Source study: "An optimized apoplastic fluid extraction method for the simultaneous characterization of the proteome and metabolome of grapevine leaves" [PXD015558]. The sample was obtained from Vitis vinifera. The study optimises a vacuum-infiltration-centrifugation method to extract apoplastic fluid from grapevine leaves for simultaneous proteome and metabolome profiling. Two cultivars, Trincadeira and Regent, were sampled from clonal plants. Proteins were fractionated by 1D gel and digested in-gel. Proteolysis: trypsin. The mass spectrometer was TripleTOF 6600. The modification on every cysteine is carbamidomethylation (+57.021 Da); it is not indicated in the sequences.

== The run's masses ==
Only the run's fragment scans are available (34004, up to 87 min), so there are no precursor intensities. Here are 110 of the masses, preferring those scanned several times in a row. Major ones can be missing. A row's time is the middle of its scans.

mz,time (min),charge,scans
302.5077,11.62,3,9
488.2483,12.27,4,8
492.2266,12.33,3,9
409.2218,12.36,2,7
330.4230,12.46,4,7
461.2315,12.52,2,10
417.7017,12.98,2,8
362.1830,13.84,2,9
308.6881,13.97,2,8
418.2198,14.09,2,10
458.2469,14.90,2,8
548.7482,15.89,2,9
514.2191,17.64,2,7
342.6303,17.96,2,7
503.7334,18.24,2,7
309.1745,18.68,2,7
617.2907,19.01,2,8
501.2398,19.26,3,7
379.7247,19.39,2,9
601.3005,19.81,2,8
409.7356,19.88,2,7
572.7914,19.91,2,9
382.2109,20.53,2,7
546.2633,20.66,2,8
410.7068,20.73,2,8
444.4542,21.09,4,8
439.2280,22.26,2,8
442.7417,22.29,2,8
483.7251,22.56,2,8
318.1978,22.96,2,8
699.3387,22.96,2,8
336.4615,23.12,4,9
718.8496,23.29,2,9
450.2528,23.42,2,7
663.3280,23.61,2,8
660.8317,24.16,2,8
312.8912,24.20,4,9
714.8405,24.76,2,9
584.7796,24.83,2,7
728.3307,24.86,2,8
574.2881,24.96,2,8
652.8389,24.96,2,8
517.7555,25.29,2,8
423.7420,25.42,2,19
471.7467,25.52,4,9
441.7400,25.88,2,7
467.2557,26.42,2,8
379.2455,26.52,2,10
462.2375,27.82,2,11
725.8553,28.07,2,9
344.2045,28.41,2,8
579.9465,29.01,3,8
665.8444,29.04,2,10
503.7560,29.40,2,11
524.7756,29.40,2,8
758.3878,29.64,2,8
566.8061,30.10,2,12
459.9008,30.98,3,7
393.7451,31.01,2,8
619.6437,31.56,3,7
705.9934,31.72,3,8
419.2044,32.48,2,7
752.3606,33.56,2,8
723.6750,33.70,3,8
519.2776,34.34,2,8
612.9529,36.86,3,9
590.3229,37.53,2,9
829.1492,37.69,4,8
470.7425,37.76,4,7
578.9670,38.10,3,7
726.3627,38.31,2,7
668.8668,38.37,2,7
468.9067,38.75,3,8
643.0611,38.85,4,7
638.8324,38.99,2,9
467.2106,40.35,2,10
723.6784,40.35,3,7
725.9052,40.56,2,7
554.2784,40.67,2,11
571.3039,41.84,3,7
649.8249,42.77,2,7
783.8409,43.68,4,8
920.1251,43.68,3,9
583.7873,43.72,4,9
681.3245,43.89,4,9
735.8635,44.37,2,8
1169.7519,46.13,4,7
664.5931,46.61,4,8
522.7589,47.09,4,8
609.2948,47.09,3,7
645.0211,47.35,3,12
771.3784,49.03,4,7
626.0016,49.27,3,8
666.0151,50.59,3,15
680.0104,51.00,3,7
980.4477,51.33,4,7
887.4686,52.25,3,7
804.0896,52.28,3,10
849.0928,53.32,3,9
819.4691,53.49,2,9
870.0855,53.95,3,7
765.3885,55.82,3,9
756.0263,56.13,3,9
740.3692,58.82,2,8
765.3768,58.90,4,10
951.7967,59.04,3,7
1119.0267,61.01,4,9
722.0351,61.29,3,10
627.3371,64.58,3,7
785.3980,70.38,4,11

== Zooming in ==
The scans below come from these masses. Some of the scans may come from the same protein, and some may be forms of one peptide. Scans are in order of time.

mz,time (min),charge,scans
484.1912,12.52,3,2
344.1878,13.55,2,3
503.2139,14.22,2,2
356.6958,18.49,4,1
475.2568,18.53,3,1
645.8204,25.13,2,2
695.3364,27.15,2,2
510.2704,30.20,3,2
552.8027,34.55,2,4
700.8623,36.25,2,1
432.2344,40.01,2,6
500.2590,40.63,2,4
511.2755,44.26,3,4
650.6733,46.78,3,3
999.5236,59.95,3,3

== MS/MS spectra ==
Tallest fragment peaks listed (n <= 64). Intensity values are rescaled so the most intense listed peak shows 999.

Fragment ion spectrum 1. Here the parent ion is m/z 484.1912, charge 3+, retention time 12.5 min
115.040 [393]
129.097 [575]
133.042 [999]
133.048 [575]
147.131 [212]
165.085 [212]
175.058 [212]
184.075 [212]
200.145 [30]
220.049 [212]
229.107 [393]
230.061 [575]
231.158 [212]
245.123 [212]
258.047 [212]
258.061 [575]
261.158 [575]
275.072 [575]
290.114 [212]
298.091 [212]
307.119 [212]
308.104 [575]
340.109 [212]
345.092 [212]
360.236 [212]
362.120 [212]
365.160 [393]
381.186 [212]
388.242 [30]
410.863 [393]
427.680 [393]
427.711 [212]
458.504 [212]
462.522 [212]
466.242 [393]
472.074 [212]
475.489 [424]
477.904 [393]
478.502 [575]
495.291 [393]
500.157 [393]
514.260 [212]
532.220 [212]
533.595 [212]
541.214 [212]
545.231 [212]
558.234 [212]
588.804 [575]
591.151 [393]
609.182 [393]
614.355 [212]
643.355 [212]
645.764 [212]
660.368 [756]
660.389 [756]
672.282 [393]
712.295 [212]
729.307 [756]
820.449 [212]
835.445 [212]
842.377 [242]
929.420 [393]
Rank 1: CNSCSLGNCHNK [secure, 99%]
From: Peptidase A1 domain-containing protein (VitviT2T_004949, A0ABY9BRC6)
Fragment assignments:
* 133.042 = a1
* 258.061 = b2-NH3
* 261.158 = y2
* 275.072 = b2
* 345.092 = b3-NH3
* 362.120 = b3
* 365.160 = y6²⁺
* 381.186 = y3-NH3
* 478.502 = p-NH3³⁺
* 541.214 = y4-NH3
* 545.231 = y9²⁺
* 558.234 = y4
* 591.151 = b5-H2O
* 609.182 = b5
* 645.764 = y11²⁺
* 672.282 = y5
* 712.295 = y6-NH3
* 729.307 = y6
* 842.377 = y7
* 929.420 = y8

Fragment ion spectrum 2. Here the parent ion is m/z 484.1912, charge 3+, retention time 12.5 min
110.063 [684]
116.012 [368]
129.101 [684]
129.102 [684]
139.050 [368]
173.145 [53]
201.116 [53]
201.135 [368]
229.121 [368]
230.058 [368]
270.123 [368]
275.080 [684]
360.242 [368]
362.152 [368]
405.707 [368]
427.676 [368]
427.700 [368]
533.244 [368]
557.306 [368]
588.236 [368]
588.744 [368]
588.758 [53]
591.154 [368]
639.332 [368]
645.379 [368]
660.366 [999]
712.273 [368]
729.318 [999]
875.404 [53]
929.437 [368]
Rank 1: CNSCSLGNCHNK [probable, 90%]
From: Peptidase A1 domain-containing protein (VitviT2T_004949, A0ABY9BRC6)
Fragment assignments:
* 129.102 = y1-H2O
* 275.080 = b2
* 588.744 = y10²⁺
* 591.154 = b5-H2O
* 712.273 = y6-NH3
* 729.318 = y6
* 929.437 = y8

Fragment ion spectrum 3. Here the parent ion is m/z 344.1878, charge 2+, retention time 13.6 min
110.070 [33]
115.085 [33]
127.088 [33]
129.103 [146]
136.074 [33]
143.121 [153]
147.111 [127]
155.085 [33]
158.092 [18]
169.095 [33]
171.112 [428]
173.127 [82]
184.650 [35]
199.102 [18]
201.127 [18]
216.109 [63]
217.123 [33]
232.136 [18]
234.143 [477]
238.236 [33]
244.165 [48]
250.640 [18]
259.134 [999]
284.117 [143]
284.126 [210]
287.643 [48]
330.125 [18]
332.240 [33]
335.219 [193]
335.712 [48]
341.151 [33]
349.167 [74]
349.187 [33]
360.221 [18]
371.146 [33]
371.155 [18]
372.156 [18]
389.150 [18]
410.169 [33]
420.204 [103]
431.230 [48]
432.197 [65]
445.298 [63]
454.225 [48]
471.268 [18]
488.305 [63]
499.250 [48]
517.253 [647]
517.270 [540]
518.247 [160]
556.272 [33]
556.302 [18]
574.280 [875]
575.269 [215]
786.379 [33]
Rank 1: LGPADSK [probable, 95%]
From: Uncharacterized protein (VIT_00s0357g00080, D7TRB2)
Fragment assignments:
* 129.103 = y1-H2O
* 147.111 = y1
* 169.095 = int PA
* 171.112 = b2
* 234.143 = y2
* 259.134 = y5²⁺
* 284.126 = int PAD
* 287.643 = y6²⁺
* 349.167 = y3
* 371.155 = int PADS
* 420.204 = y4
* 454.225 = b5
* 499.250 = y5-H2O
* 517.253 = y5
* 518.247 = y5 isotope
* 556.272 = y6-H2O
* 574.280 = y6

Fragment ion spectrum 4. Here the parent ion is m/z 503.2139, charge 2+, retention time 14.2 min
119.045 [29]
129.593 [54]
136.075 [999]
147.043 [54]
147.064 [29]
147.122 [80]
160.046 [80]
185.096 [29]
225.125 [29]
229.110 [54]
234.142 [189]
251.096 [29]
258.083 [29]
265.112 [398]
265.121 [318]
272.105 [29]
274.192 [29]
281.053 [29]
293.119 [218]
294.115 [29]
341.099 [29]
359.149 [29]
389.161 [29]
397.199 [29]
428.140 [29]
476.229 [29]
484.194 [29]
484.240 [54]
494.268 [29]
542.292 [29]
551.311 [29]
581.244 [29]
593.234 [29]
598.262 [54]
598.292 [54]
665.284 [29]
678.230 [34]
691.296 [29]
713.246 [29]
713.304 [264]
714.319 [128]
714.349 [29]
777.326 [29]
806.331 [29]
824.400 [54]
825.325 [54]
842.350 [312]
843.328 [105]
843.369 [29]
Rank 1: YEDNSYSK [secure, 99%]
From: Peptidase A1 domain-containing protein (VitviT2T_004949, A0ABY9BRC6)
Fragment assignments:
* 136.075 = imm Y
* 234.142 = y2
* 265.121 = a2
* 293.119 = b2
* 397.199 = y3
* 484.240 = y4
* 581.244 = y5-NH3
* 598.292 = y5
* 713.304 = y6
* 714.319 = y6 isotope
* 825.325 = y7-NH3
* 842.350 = y7

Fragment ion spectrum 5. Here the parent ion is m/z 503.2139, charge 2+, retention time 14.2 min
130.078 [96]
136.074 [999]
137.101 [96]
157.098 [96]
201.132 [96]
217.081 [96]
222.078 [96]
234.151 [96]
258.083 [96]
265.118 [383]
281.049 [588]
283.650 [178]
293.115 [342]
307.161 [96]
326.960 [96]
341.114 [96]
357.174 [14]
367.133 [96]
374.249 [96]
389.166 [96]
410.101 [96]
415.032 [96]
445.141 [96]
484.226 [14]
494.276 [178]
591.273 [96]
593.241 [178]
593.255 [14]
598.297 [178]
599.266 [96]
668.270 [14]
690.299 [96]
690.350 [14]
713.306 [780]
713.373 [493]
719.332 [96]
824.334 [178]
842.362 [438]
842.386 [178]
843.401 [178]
The same precursor as scan 4 and at about the same time. The peaks in common include scan 4's b2, y5, y6 and y7.
Rank 1: YEDNSYSK [secure, 99%]
From: Peptidase A1 domain-containing protein (VitviT2T_004949, A0ABY9BRC6)
Fragment assignments:
* 136.074 = imm Y
* 234.151 = y2
* 265.118 = a2
* 293.115 = b2
* 357.174 = y6²⁺
* 484.226 = y4
* 598.297 = y5
* 713.306 = y6
* 824.334 = y7-H2O
* 842.362 = y7

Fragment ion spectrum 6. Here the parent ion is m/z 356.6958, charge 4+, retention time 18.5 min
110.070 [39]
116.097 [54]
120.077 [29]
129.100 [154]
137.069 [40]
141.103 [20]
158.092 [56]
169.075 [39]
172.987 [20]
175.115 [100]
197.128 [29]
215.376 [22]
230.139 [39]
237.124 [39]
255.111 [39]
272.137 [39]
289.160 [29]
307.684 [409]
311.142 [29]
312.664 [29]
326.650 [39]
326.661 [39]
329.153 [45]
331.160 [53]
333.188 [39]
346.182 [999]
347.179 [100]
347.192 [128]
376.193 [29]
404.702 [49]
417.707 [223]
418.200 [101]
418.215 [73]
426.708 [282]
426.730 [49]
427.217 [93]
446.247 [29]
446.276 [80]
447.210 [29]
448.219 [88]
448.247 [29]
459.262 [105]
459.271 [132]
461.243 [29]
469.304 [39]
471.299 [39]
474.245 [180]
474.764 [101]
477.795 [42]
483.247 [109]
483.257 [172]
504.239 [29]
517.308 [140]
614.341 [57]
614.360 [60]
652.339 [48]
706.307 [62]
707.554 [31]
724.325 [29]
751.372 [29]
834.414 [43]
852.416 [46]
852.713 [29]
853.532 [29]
Rank 1: KSN(deam)PSHVTIIGNR [probable, 95%]
From: Peptidase A1 domain-containing protein (VitviT2T_004949, A0ABY9BRC6)
Fragment assignments:
* 110.070 = imm H
* 158.092 = y1-NH3
* 175.115 = y1
* 230.139 = y4²⁺
* 272.137 = y2-NH3
* 289.160 = y2
* 326.661 = b6²⁺
* 329.153 = y3-NH3
* 331.160 = b3
* 346.182 = y3
* 347.179 = y3 isotope
* 376.193 = b7²⁺
* 417.707 = b8-H2O²⁺
* 418.200 = b8-NH3²⁺
* 418.215 = b8-H2O²⁺ isotope
* 426.708 = b8²⁺
* 427.217 = b8²⁺ isotope
* 446.276 = y8-H2O²⁺
* 459.271 = y4
* 474.245 = b9-H2O²⁺
* 483.257 = b9²⁺
* 751.372 = b7
* 834.414 = b8-H2O
* 852.416 = b8

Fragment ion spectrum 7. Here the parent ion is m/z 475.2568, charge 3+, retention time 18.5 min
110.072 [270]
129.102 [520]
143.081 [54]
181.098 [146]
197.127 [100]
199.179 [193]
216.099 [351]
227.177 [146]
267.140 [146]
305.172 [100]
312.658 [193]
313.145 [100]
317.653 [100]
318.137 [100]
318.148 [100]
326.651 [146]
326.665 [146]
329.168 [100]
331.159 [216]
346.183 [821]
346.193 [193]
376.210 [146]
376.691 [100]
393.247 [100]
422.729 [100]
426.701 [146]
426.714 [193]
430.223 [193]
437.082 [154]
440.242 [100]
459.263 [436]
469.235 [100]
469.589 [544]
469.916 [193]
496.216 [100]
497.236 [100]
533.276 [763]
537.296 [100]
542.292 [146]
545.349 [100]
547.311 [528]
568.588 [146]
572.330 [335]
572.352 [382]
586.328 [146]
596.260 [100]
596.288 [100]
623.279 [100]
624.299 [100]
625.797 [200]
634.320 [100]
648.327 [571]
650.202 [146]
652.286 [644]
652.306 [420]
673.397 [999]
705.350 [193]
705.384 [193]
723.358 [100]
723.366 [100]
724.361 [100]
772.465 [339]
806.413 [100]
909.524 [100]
Same neutral mass as scan 6, at another charge and at about the same time. The peaks in common include that scan's b3, b6²⁺, b8²⁺, y3 and y4.
Rank 1: KSN(deam)PSHVTIIGNR [probable, 90%]
From: Peptidase A1 domain-containing protein (VitviT2T_004949, A0ABY9BRC6)
Fragment assignments:
* 110.072 = imm H
* 199.179 = int II-CO
* 227.177 = int II
* 313.145 = b3-H2O
* 317.653 = b6-H2O²⁺
* 318.148 = b6-NH3²⁺
* 326.651 = b6²⁺
* 331.159 = b3
* 346.183 = y3
* 426.714 = b8²⁺
* 459.263 = y4
* 469.589 = p-NH3³⁺
* 469.916 = p-NH3³⁺ isotope
* 497.236 = b5-H2O
* 547.311 = y10²⁺
* 572.352 = y5
* 624.299 = a6
* 648.327 = y12²⁺
* 652.306 = b6
* 673.397 = y6
* 772.465 = y7
* 909.524 = y8

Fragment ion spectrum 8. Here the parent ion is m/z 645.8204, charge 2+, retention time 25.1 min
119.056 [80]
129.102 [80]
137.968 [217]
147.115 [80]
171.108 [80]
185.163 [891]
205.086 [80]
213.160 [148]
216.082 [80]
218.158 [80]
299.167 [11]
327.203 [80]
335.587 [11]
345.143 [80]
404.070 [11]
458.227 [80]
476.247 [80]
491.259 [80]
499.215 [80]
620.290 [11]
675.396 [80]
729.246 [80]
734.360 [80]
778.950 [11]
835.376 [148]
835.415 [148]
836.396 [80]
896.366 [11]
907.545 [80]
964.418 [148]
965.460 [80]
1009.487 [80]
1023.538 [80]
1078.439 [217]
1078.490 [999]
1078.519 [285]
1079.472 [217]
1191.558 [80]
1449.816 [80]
Rank 1: VINETNESWAK [secure, 99%]
From: inorganic diphosphatase (VitviT2T_003817, A0ABY9BNE1)
Fragment assignments:
* 129.102 = y1-H2O
* 147.115 = y1
* 185.163 = a2
* 213.160 = b2
* 218.158 = y2
* 327.203 = b3
* 345.143 = int NET
* 458.227 = int INET
* 491.259 = y4
* 620.290 = y5
* 734.360 = y6
* 835.376 = y7
* 964.418 = y8
* 1078.490 = y9
* 1191.558 = y10

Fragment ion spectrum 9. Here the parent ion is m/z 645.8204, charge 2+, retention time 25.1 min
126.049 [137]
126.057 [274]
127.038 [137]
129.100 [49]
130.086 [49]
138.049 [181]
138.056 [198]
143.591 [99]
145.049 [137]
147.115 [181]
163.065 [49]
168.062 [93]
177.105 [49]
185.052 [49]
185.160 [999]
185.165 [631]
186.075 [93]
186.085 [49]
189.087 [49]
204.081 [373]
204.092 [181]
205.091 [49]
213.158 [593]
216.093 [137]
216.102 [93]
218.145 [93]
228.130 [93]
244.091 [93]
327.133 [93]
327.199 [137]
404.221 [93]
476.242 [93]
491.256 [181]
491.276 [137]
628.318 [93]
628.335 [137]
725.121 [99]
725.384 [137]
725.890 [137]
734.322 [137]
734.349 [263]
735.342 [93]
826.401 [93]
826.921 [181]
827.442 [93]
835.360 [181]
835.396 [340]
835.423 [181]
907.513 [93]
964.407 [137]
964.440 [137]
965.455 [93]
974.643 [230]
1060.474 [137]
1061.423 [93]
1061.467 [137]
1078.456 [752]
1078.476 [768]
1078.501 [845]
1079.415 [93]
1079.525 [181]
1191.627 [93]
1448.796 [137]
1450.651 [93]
Same precursor as scan 8 and at about the same time. Shared peaks include scan 8's b2, b3, y1, y4, y6, y7, y8 and y9.
Rank 1: VINETNESWAK [secure, 99%]
From: inorganic diphosphatase (VitviT2T_003817, A0ABY9BNE1)
Fragment assignments:
* 129.100 = y1-H2O
* 130.086 = y1-NH3
* 147.115 = y1
* 185.165 = a2
* 213.158 = b2
* 218.145 = y2
* 327.199 = b3
* 404.221 = y3
* 491.256 = y4
* 734.349 = y6
* 735.342 = y6 isotope
* 835.396 = y7
* 964.440 = y8
* 965.455 = y8 isotope
* 1060.474 = y9-H2O
* 1061.467 = y9-NH3
* 1078.476 = y9

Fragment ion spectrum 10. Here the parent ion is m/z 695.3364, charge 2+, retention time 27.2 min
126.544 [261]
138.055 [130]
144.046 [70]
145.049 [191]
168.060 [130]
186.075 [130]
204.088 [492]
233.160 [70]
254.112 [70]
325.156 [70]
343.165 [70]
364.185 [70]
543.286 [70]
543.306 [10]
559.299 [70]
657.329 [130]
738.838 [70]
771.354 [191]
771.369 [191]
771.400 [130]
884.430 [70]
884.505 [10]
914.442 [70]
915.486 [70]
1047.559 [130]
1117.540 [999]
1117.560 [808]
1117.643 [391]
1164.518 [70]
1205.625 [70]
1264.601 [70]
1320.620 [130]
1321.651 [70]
Rank 1: SPSAYLNNPAAER [probable, 90%]
From: Neutral ceramidase 1 (NCER1_0, A0A438F9N9)
Fragment assignments:
* 254.112 = b3-H2O
* 325.156 = b4-H2O
* 343.165 = b4
* 543.286 = y5
* 657.329 = y6
* 771.369 = y7
* 884.430 = y8
* 1047.559 = y9
* 1205.625 = y11

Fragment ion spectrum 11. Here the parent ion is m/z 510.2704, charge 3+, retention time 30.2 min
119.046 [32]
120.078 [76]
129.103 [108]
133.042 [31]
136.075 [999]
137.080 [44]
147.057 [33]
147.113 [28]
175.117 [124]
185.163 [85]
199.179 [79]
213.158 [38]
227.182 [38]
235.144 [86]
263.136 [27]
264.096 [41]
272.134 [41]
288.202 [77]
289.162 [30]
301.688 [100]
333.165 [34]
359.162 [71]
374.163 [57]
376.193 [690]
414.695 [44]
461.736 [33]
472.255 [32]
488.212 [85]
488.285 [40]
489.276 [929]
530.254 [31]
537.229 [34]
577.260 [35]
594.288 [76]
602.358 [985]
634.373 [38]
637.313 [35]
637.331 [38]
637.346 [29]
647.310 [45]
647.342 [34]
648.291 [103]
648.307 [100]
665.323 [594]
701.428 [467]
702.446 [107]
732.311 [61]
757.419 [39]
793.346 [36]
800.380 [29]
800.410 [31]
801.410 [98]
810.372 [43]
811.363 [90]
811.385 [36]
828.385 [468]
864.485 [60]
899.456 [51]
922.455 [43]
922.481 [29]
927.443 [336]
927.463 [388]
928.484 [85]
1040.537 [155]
Rank 1: KYTSNAYVILSNR [probable, 90%]
From: Uncharacterized protein (VIT_00s0357g00080, D7TRB2)
Fragment assignments:
* 136.075 = imm Y
* 137.080 = imm Y isotope
* 175.117 = y1
* 185.163 = int VI-CO
* 213.158 = int VI
* 235.144 = int YV-CO
* 263.136 = int YV
* 272.134 = y2-NH3
* 289.162 = y2
* 301.688 = y5²⁺
* 333.165 = b6²⁺
* 359.162 = y3-NH3
* 374.163 = int TSNA
* 376.193 = y3
* 414.695 = b7²⁺
* 472.255 = y4-NH3
* 489.276 = y4
* 577.260 = b5-NH3
* 594.288 = b5
* 602.358 = y5
* 637.331 = a6
* 647.310 = b6-H2O
* 648.291 = b6-NH3
* 665.323 = b6
* 701.428 = y6
* 800.380 = a7
* 810.372 = b7-H2O
* 811.363 = b7-NH3
* 811.385 = b7-H2O isotope
* 828.385 = b7
* 864.485 = y7
* 899.456 = a8
* 927.463 = b8
* 1040.537 = b9

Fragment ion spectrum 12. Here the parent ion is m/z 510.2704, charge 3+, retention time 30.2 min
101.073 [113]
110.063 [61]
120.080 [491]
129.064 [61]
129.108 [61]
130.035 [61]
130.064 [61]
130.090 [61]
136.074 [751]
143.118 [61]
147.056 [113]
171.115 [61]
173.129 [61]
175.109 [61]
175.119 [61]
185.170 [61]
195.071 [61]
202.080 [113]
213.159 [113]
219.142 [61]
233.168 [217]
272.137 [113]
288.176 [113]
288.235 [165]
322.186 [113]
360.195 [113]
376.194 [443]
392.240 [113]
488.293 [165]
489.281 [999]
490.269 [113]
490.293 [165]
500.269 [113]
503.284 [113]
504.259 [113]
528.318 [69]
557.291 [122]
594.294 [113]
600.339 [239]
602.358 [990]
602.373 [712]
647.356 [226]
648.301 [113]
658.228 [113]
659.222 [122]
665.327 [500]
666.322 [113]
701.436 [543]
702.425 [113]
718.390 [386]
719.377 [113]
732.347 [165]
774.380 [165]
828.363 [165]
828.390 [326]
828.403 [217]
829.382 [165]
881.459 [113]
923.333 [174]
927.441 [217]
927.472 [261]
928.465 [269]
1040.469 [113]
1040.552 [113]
Same precursor as scan 11 and at about the same time. Recurring here: scan 11's b7, b8, b9, y1, y3, y4, y5 and y6.
Rank 1: KYTSNAYVILSNR [probable, 90%]
From: Uncharacterized protein (VIT_00s0357g00080, D7TRB2)
Fragment assignments:
* 136.074 = imm Y
* 175.119 = y1
* 202.080 = int SN
* 213.159 = int VI
* 272.137 = y2-NH3
* 376.194 = y3
* 489.281 = y4
* 490.293 = y4 isotope
* 594.294 = b5
* 602.358 = y5
* 648.301 = b6-NH3
* 665.327 = b6
* 666.322 = b6 isotope
* 701.436 = y6
* 828.390 = b7
* 829.382 = b7 isotope
* 927.472 = b8
* 928.465 = b8 isotope
* 1040.552 = b9

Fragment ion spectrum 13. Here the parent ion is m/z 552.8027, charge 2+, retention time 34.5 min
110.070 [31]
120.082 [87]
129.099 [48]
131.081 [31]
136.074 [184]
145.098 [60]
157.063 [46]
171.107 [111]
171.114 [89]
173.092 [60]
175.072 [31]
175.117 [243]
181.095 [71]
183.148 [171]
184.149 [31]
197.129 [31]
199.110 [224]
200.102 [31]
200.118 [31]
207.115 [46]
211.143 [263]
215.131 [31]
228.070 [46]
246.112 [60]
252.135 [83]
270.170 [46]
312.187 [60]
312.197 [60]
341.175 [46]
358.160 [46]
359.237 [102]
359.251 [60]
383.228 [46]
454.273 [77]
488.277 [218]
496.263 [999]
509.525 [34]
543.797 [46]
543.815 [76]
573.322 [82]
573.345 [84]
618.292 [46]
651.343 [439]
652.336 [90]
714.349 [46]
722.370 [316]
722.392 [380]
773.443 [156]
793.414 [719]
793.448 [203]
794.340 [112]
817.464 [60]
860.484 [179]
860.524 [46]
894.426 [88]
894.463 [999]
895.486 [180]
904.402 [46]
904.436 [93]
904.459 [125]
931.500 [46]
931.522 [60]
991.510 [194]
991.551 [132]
Rank 1: LPTAAYEALR [probable, 90%]
From: Peptidase A1 domain-containing protein (VitviT2T_004949, A0ABY9BRC6)
Fragment assignments:
* 136.074 = imm Y
* 145.098 = int TA-CO
* 171.114 = int PT-CO
* 173.092 = int TA
* 175.117 = y1
* 181.095 = int PT-H2O
* 183.148 = a2
* 184.149 = a2 isotope
* 199.110 = int PT
* 211.143 = b2
* 312.187 = b3
* 341.175 = int PTAA
* 359.237 = y3
* 383.228 = b4
* 454.273 = b5
* 488.277 = y4
* 496.263 = y9²⁺
* 543.797 = p-H2O²⁺
* 651.343 = y5
* 652.336 = y5 isotope
* 722.392 = y6
* 793.414 = y7
* 894.463 = y8
* 991.510 = y9

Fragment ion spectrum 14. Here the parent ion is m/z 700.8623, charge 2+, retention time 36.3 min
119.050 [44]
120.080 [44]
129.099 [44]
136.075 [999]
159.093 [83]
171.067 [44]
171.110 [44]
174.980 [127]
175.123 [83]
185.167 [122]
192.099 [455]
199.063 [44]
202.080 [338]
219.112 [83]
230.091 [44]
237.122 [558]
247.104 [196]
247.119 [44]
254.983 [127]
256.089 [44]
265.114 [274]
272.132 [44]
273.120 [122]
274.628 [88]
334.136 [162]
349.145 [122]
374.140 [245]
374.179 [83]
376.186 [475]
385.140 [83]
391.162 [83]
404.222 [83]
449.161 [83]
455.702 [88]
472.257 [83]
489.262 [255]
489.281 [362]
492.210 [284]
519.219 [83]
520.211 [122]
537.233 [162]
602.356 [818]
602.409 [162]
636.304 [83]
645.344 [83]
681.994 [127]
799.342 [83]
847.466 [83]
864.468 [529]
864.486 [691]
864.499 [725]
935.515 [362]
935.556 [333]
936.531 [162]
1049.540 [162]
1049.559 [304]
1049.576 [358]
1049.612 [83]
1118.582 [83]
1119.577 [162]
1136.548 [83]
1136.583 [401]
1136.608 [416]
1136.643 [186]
Relative to scan 11, the neutral mass is about 128.08 Da lighter. Recurring here: that scan's y1, y3, y4, y5 and y7. Moved by the same mass: that scan's b6 to 537.233 (b5 here).
Rank 1: YTSNAYVILSNR [secure, 99%]
From: Uncharacterized protein (VIT_00s0357g00080, D7TRB2)
Fragment assignments:
* 136.075 = imm Y
* 175.123 = y1
* 202.080 = int SN
* 237.122 = a2
* 247.104 = b2-H2O
* 265.114 = b2
* 272.132 = y2-NH3
* 273.120 = int SNA
* 334.136 = b3-H2O
* 349.145 = int NAY
* 376.186 = y3
* 449.161 = b4-NH3
* 472.257 = y4-NH3
* 489.281 = y4
* 519.219 = b5-H2O
* 520.211 = b5-NH3
* 537.233 = b5
* 602.356 = y5
* 799.342 = b7
* 847.466 = y7-NH3
* 864.499 = y7
* 935.515 = y8
* 936.531 = y8 isotope
* 1049.576 = y9
* 1118.582 = y10-H2O
* 1119.577 = y10-NH3
* 1136.608 = y10

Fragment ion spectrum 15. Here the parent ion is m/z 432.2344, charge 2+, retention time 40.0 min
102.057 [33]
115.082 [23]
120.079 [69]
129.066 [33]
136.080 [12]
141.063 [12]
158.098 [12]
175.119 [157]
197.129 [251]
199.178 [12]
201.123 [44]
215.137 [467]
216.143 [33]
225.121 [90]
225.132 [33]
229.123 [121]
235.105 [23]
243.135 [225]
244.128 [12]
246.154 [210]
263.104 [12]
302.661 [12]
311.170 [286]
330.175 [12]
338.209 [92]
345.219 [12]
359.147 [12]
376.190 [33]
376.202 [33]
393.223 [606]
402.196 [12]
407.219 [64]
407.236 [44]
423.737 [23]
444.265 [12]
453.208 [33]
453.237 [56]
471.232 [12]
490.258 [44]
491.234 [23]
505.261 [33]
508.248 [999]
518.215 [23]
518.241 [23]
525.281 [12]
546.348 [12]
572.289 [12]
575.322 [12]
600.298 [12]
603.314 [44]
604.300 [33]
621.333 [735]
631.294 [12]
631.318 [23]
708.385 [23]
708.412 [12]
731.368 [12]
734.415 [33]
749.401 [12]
Rank 1: ELLDFAR [secure, 99%]
From: Uncharacterized protein (VIT_00s0357g00080, D7TRB2)
Fragment assignments:
* 102.057 = imm E
* 120.079 = imm F
* 175.119 = y1
* 215.137 = a2
* 216.143 = a2 isotope
* 225.121 = b2-H2O
* 235.105 = int DF-CO
* 243.135 = b2
* 246.154 = y2
* 263.104 = int DF
* 302.661 = y5-NH3²⁺
* 311.170 = y5²⁺
* 338.209 = b3-H2O
* 376.190 = int LDF
* 393.223 = y3
* 453.237 = b4-H2O
* 508.248 = y4
* 600.298 = b5-H2O
* 604.300 = y5-NH3
* 621.333 = y5
* 734.415 = y6

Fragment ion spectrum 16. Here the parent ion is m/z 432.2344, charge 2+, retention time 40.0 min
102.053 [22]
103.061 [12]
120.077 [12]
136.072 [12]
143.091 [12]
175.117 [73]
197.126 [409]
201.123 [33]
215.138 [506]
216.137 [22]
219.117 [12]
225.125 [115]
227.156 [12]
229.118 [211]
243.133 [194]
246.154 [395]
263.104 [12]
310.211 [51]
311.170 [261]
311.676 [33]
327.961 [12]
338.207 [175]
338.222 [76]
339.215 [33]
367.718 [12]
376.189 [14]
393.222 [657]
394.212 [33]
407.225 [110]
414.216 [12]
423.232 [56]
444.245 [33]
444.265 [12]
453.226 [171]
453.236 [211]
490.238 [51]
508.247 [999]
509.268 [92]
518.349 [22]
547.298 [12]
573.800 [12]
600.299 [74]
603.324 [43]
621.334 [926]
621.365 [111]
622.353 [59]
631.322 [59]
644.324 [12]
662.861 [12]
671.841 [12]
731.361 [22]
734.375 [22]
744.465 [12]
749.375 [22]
The same precursor as scan 15 and at about the same time. Shared peaks include that scan's b2, y1, y2, y3, y4, y5 and y5²⁺.
Rank 1: ELLDFAR [secure, 99%]
From: Uncharacterized protein (VIT_00s0357g00080, D7TRB2)
Fragment assignments:
* 102.053 = a1
* 175.117 = y1
* 201.123 = int LD-CO
* 215.138 = a2
* 216.137 = a2 isotope
* 225.125 = b2-H2O
* 229.118 = int LD
* 243.133 = b2
* 246.154 = y2
* 263.104 = int DF
* 311.170 = y5²⁺
* 311.676 = y5²⁺ isotope
* 338.207 = b3-H2O
* 339.215 = b3-H2O isotope
* 367.718 = y6²⁺
* 376.189 = y3-NH3
* 393.222 = y3
* 423.232 = p-H2O²⁺
* 453.236 = b4-H2O
* 490.238 = y4-H2O
* 508.247 = y4
* 600.299 = b5-H2O
* 603.324 = y5-H2O
* 621.334 = y5

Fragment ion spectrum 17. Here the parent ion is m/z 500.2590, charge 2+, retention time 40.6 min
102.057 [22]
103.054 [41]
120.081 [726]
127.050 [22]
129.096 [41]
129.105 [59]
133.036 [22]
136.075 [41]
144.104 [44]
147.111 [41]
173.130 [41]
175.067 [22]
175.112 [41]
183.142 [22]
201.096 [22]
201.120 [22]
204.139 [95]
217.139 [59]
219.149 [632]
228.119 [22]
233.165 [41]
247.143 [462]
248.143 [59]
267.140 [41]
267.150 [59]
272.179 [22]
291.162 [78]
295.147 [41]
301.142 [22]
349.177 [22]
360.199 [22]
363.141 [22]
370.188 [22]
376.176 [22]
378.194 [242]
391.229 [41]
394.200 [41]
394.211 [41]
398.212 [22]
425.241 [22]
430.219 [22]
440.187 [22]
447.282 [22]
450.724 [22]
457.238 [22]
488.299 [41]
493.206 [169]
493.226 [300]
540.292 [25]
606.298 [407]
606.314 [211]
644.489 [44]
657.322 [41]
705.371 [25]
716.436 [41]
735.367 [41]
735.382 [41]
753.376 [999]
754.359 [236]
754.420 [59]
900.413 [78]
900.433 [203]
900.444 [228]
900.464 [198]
Rank 1: VFFLDSSGK [secure, 99%]
From: inorganic diphosphatase (VitviT2T_003817, A0ABY9BNE1)
Fragment assignments:
* 120.081 = imm F
* 147.111 = y1
* 175.067 = int SS
* 204.139 = y2
* 219.149 = a2
* 247.143 = b2
* 248.143 = b2 isotope
* 291.162 = y3
* 295.147 = y6-NH3²⁺
* 378.194 = y4
* 394.211 = b3
* 450.724 = y8²⁺
* 493.226 = y5
* 606.314 = y6
* 735.367 = y7-H2O
* 753.376 = y7
* 900.444 = y8

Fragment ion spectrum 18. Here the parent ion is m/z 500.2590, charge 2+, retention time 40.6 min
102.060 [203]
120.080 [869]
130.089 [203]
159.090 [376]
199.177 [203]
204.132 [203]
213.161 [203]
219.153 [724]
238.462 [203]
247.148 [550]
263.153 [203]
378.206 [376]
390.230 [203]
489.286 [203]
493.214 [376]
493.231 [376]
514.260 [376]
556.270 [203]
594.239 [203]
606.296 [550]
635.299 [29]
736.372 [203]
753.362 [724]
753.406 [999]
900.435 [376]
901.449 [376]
Same precursor as scan 17 and at about the same time. Recurring here: that scan's b2, y5, y7 and y8.
Rank 1: VFFLDSSGK [secure, 99%]
From: inorganic diphosphatase (VitviT2T_003817, A0ABY9BNE1)
Fragment assignments:
* 120.080 = imm F
* 130.089 = y1-NH3
* 204.132 = y2
* 219.153 = a2
* 247.148 = b2
* 378.206 = y4
* 489.286 = b4-H2O
* 493.231 = y5
* 606.296 = y6
* 736.372 = y7-NH3
* 753.362 = y7
* 900.435 = y8
* 901.449 = y8 isotope

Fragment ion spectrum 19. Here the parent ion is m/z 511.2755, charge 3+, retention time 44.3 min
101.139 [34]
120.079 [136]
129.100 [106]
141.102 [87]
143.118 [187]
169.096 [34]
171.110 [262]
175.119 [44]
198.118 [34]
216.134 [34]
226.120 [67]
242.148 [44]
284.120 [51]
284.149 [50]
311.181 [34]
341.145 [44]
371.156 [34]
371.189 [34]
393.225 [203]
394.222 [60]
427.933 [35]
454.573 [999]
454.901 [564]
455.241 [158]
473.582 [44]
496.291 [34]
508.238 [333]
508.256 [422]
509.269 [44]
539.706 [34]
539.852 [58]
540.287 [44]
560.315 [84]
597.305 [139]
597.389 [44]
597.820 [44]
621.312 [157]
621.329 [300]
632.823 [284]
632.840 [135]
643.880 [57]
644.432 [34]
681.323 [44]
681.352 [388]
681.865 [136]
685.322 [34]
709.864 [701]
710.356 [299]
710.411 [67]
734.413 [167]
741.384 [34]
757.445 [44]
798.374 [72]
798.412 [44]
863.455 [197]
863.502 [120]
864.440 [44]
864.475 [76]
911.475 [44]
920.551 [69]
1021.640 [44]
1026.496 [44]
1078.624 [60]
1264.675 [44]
Against scan 15, this peptide measures about 668.35 Da heavier. Recurring here: scan 15's y1, y3, y4, y5 and y6. Shifted by that mass: scan 15's b2 to 911.475 (b9 here).
Rank 1: LGPADSKELLDFAR [secure, 99%]
From: Uncharacterized protein (VIT_00s0357g00080, D7TRB2)
Fragment assignments:
* 120.079 = imm F
* 141.102 = int PA-CO
* 143.118 = a2
* 169.096 = int PA
* 171.110 = b2
* 175.119 = y1
* 216.134 = int SK
* 226.120 = int GPA
* 284.120 = int PAD
* 311.181 = y5²⁺
* 341.145 = int GPAD
* 371.156 = int PADS
* 393.225 = y3
* 394.222 = y3 isotope
* 454.573 = y12³⁺
* 454.901 = y12³⁺ isotope
* 455.241 = y12³⁺ 2nd isotope
* 473.582 = y13³⁺
* 496.291 = y8²⁺
* 508.256 = y4
* 597.305 = y10²⁺
* 621.329 = y5
* 632.823 = y11²⁺
* 681.352 = y12²⁺
* 681.865 = y12²⁺ isotope
* 709.864 = y13²⁺
* 710.356 = y13²⁺ isotope
* 734.413 = y6
* 798.412 = b8
* 863.455 = y7
* 911.475 = b9
* 1078.624 = y9
* 1264.675 = y11

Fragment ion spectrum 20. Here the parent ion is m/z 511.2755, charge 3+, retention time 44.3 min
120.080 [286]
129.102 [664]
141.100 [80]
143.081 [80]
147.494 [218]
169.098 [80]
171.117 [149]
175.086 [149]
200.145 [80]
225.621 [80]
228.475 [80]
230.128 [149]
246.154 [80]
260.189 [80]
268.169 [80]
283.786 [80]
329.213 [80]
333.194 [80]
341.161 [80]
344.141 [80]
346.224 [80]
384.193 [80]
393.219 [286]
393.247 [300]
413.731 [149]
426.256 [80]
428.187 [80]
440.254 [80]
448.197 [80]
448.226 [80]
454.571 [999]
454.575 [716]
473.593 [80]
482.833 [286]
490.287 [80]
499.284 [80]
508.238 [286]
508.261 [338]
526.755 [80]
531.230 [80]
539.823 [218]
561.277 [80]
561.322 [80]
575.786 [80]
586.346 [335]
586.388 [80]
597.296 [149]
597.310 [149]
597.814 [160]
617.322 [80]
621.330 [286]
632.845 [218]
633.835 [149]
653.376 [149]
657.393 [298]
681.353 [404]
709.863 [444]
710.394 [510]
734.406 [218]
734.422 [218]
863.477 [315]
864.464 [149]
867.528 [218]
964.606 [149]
The same precursor as scan 19 and at about the same time. The peaks in common include scan 19's y3, y4, y5, y6, y10²⁺, y12²⁺, y12³⁺ and y13²⁺.
Rank 1: LGPADSKELLDFAR [secure, 99%]
From: Uncharacterized protein (VIT_00s0357g00080, D7TRB2)
Fragment assignments:
* 120.080 = imm F
* 171.117 = b2
* 246.154 = y2
* 268.169 = b3
* 393.219 = y3
* 454.575 = y12³⁺
* 508.261 = y4
* 561.277 = b11-H2O²⁺
* 597.310 = y10²⁺
* 597.814 = y10²⁺ isotope
* 621.330 = y5
* 632.845 = y11²⁺
* 681.353 = y12²⁺
* 709.863 = y13²⁺
* 734.422 = y6
* 863.477 = y7

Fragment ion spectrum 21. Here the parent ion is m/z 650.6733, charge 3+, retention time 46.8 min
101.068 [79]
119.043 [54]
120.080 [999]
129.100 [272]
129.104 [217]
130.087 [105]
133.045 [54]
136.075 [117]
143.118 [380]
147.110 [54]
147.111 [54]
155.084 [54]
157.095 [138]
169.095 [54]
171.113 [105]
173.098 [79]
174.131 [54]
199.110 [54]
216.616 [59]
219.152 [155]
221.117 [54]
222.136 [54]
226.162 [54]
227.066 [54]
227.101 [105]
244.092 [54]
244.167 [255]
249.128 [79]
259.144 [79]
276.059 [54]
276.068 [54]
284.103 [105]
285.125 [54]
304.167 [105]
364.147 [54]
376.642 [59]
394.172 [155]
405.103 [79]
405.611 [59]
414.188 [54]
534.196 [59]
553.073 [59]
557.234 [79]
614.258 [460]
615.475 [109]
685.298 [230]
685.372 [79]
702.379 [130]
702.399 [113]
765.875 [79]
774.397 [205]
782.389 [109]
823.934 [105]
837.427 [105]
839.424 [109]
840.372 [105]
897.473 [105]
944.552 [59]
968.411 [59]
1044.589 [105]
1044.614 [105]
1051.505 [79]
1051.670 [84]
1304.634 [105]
Rank 1: GVFVCDEVTLKPDVFPK [probable, 90%]
From: Peptidase A1 domain-containing protein (VitviT2T_004949, A0ABY9BRC6)
Fragment assignments:
* 120.080 = imm F
* 129.104 = a2
* 130.087 = y1-NH3
* 133.045 = imm C(cam)
* 147.111 = y1
* 157.095 = b2
* 244.167 = y2
* 304.167 = b3
* 405.103 = int CDE
* 685.372 = y6-NH3
* 702.379 = y6
* 765.875 = y13-NH3²⁺
* 774.397 = y13²⁺
* 823.934 = y14²⁺
* 897.473 = y15²⁺
* 1044.614 = y9

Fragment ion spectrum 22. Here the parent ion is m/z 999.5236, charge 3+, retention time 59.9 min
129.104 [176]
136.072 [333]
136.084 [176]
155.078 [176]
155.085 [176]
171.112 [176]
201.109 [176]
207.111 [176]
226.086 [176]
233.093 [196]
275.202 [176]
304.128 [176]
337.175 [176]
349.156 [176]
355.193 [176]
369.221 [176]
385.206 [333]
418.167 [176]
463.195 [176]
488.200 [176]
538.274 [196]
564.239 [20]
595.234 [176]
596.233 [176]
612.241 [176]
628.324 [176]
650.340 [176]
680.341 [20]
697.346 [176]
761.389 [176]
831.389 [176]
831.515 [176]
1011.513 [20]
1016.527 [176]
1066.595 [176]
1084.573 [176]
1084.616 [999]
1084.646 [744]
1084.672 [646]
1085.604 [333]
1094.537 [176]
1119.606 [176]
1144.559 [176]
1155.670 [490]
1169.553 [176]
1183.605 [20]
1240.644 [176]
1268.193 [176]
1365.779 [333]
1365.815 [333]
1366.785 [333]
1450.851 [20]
Rank 1: YANNPSLAAIELMNEPLAPGVTLNDLKK [probable, 90%]
From: Uncharacterized protein (VIT_00s0357g00080, D7TRB2)
Fragment assignments:
* 129.104 = y1-H2O
* 136.072 = a1
* 207.111 = a2
* 275.202 = y2
* 349.156 = b3
* 355.193 = int PGVT
* 385.206 = int AAIE
* 463.195 = b4
* 831.389 = b8
* 831.515 = y7
* 1066.595 = y10-H2O
* 1084.646 = y10
* 1144.559 = b11
* 1155.670 = y11
* 1240.644 = b12-NH3
* 1365.815 = y13

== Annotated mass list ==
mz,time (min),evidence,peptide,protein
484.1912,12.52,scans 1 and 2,CNSCSLGNCHNK,Peptidase A1 domain-containing protein (A0ABY9BRC6)
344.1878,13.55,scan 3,LGPADSK,Uncharacterized protein (D7TRB2)
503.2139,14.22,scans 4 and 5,YEDNSYSK,Peptidase A1 domain-containing protein (A0ABY9BRC6)
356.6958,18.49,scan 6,KSN(deam)PSHVTIIGNR,Peptidase A1 domain-containing protein (A0ABY9BRC6)
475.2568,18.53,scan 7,KSN(deam)PSHVTIIGNR,Peptidase A1 domain-containing protein (A0ABY9BRC6)
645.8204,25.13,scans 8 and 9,VINETNESWAK,inorganic diphosphatase (A0ABY9BNE1)
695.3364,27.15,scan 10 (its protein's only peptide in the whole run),SPSAYLNNPAAER,Neutral ceramidase 1 (A0A438F9N9) (rests on one peptide)
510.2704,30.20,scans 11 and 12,KYTSNAYVILSNR,Uncharacterized protein (D7TRB2)
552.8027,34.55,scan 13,LPTAAYEALR,Peptidase A1 domain-containing protein (A0ABY9BRC6)
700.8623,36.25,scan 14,YTSNAYVILSNR,Uncharacterized protein (D7TRB2)
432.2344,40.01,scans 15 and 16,ELLDFAR,Uncharacterized protein (D7TRB2)
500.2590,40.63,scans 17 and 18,VFFLDSSGK,inorganic diphosphatase (A0ABY9BNE1)
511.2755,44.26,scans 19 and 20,LGPADSKELLDFAR,Uncharacterized protein (D7TRB2)
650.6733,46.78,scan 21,GVFVCDEVTLKPDVFPK,Peptidase A1 domain-containing protein (A0ABY9BRC6)
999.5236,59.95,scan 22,YANNPSLAAIELMNEPLAPGVTLNDLKK,Uncharacterized protein (D7TRB2)

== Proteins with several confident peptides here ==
- Scans 1, 2, 4, 5, 6, 7, 13 and 21: 5 peptides of Peptidase A1 domain-containing protein (VitviT2T_004949, A0ABY9BRC6). These scans cover residues 157-168, 196-220, 340-349 and 424-436 of its 460 residues.
- Scans 3, 11, 12, 14, 15, 16, 19, 20 and 22: 6 peptides of Uncharacterized protein (VIT_00s0357g00080, D7TRB2). These scans cover residues 329-356 and 367-393 of its 486 residues.
- Scans 8, 9, 17 and 18: 2 peptides of inorganic diphosphatase (VitviT2T_003817, A0ABY9BNE1). These scans cover residues 65-73 and 261-271 of its 285 residues.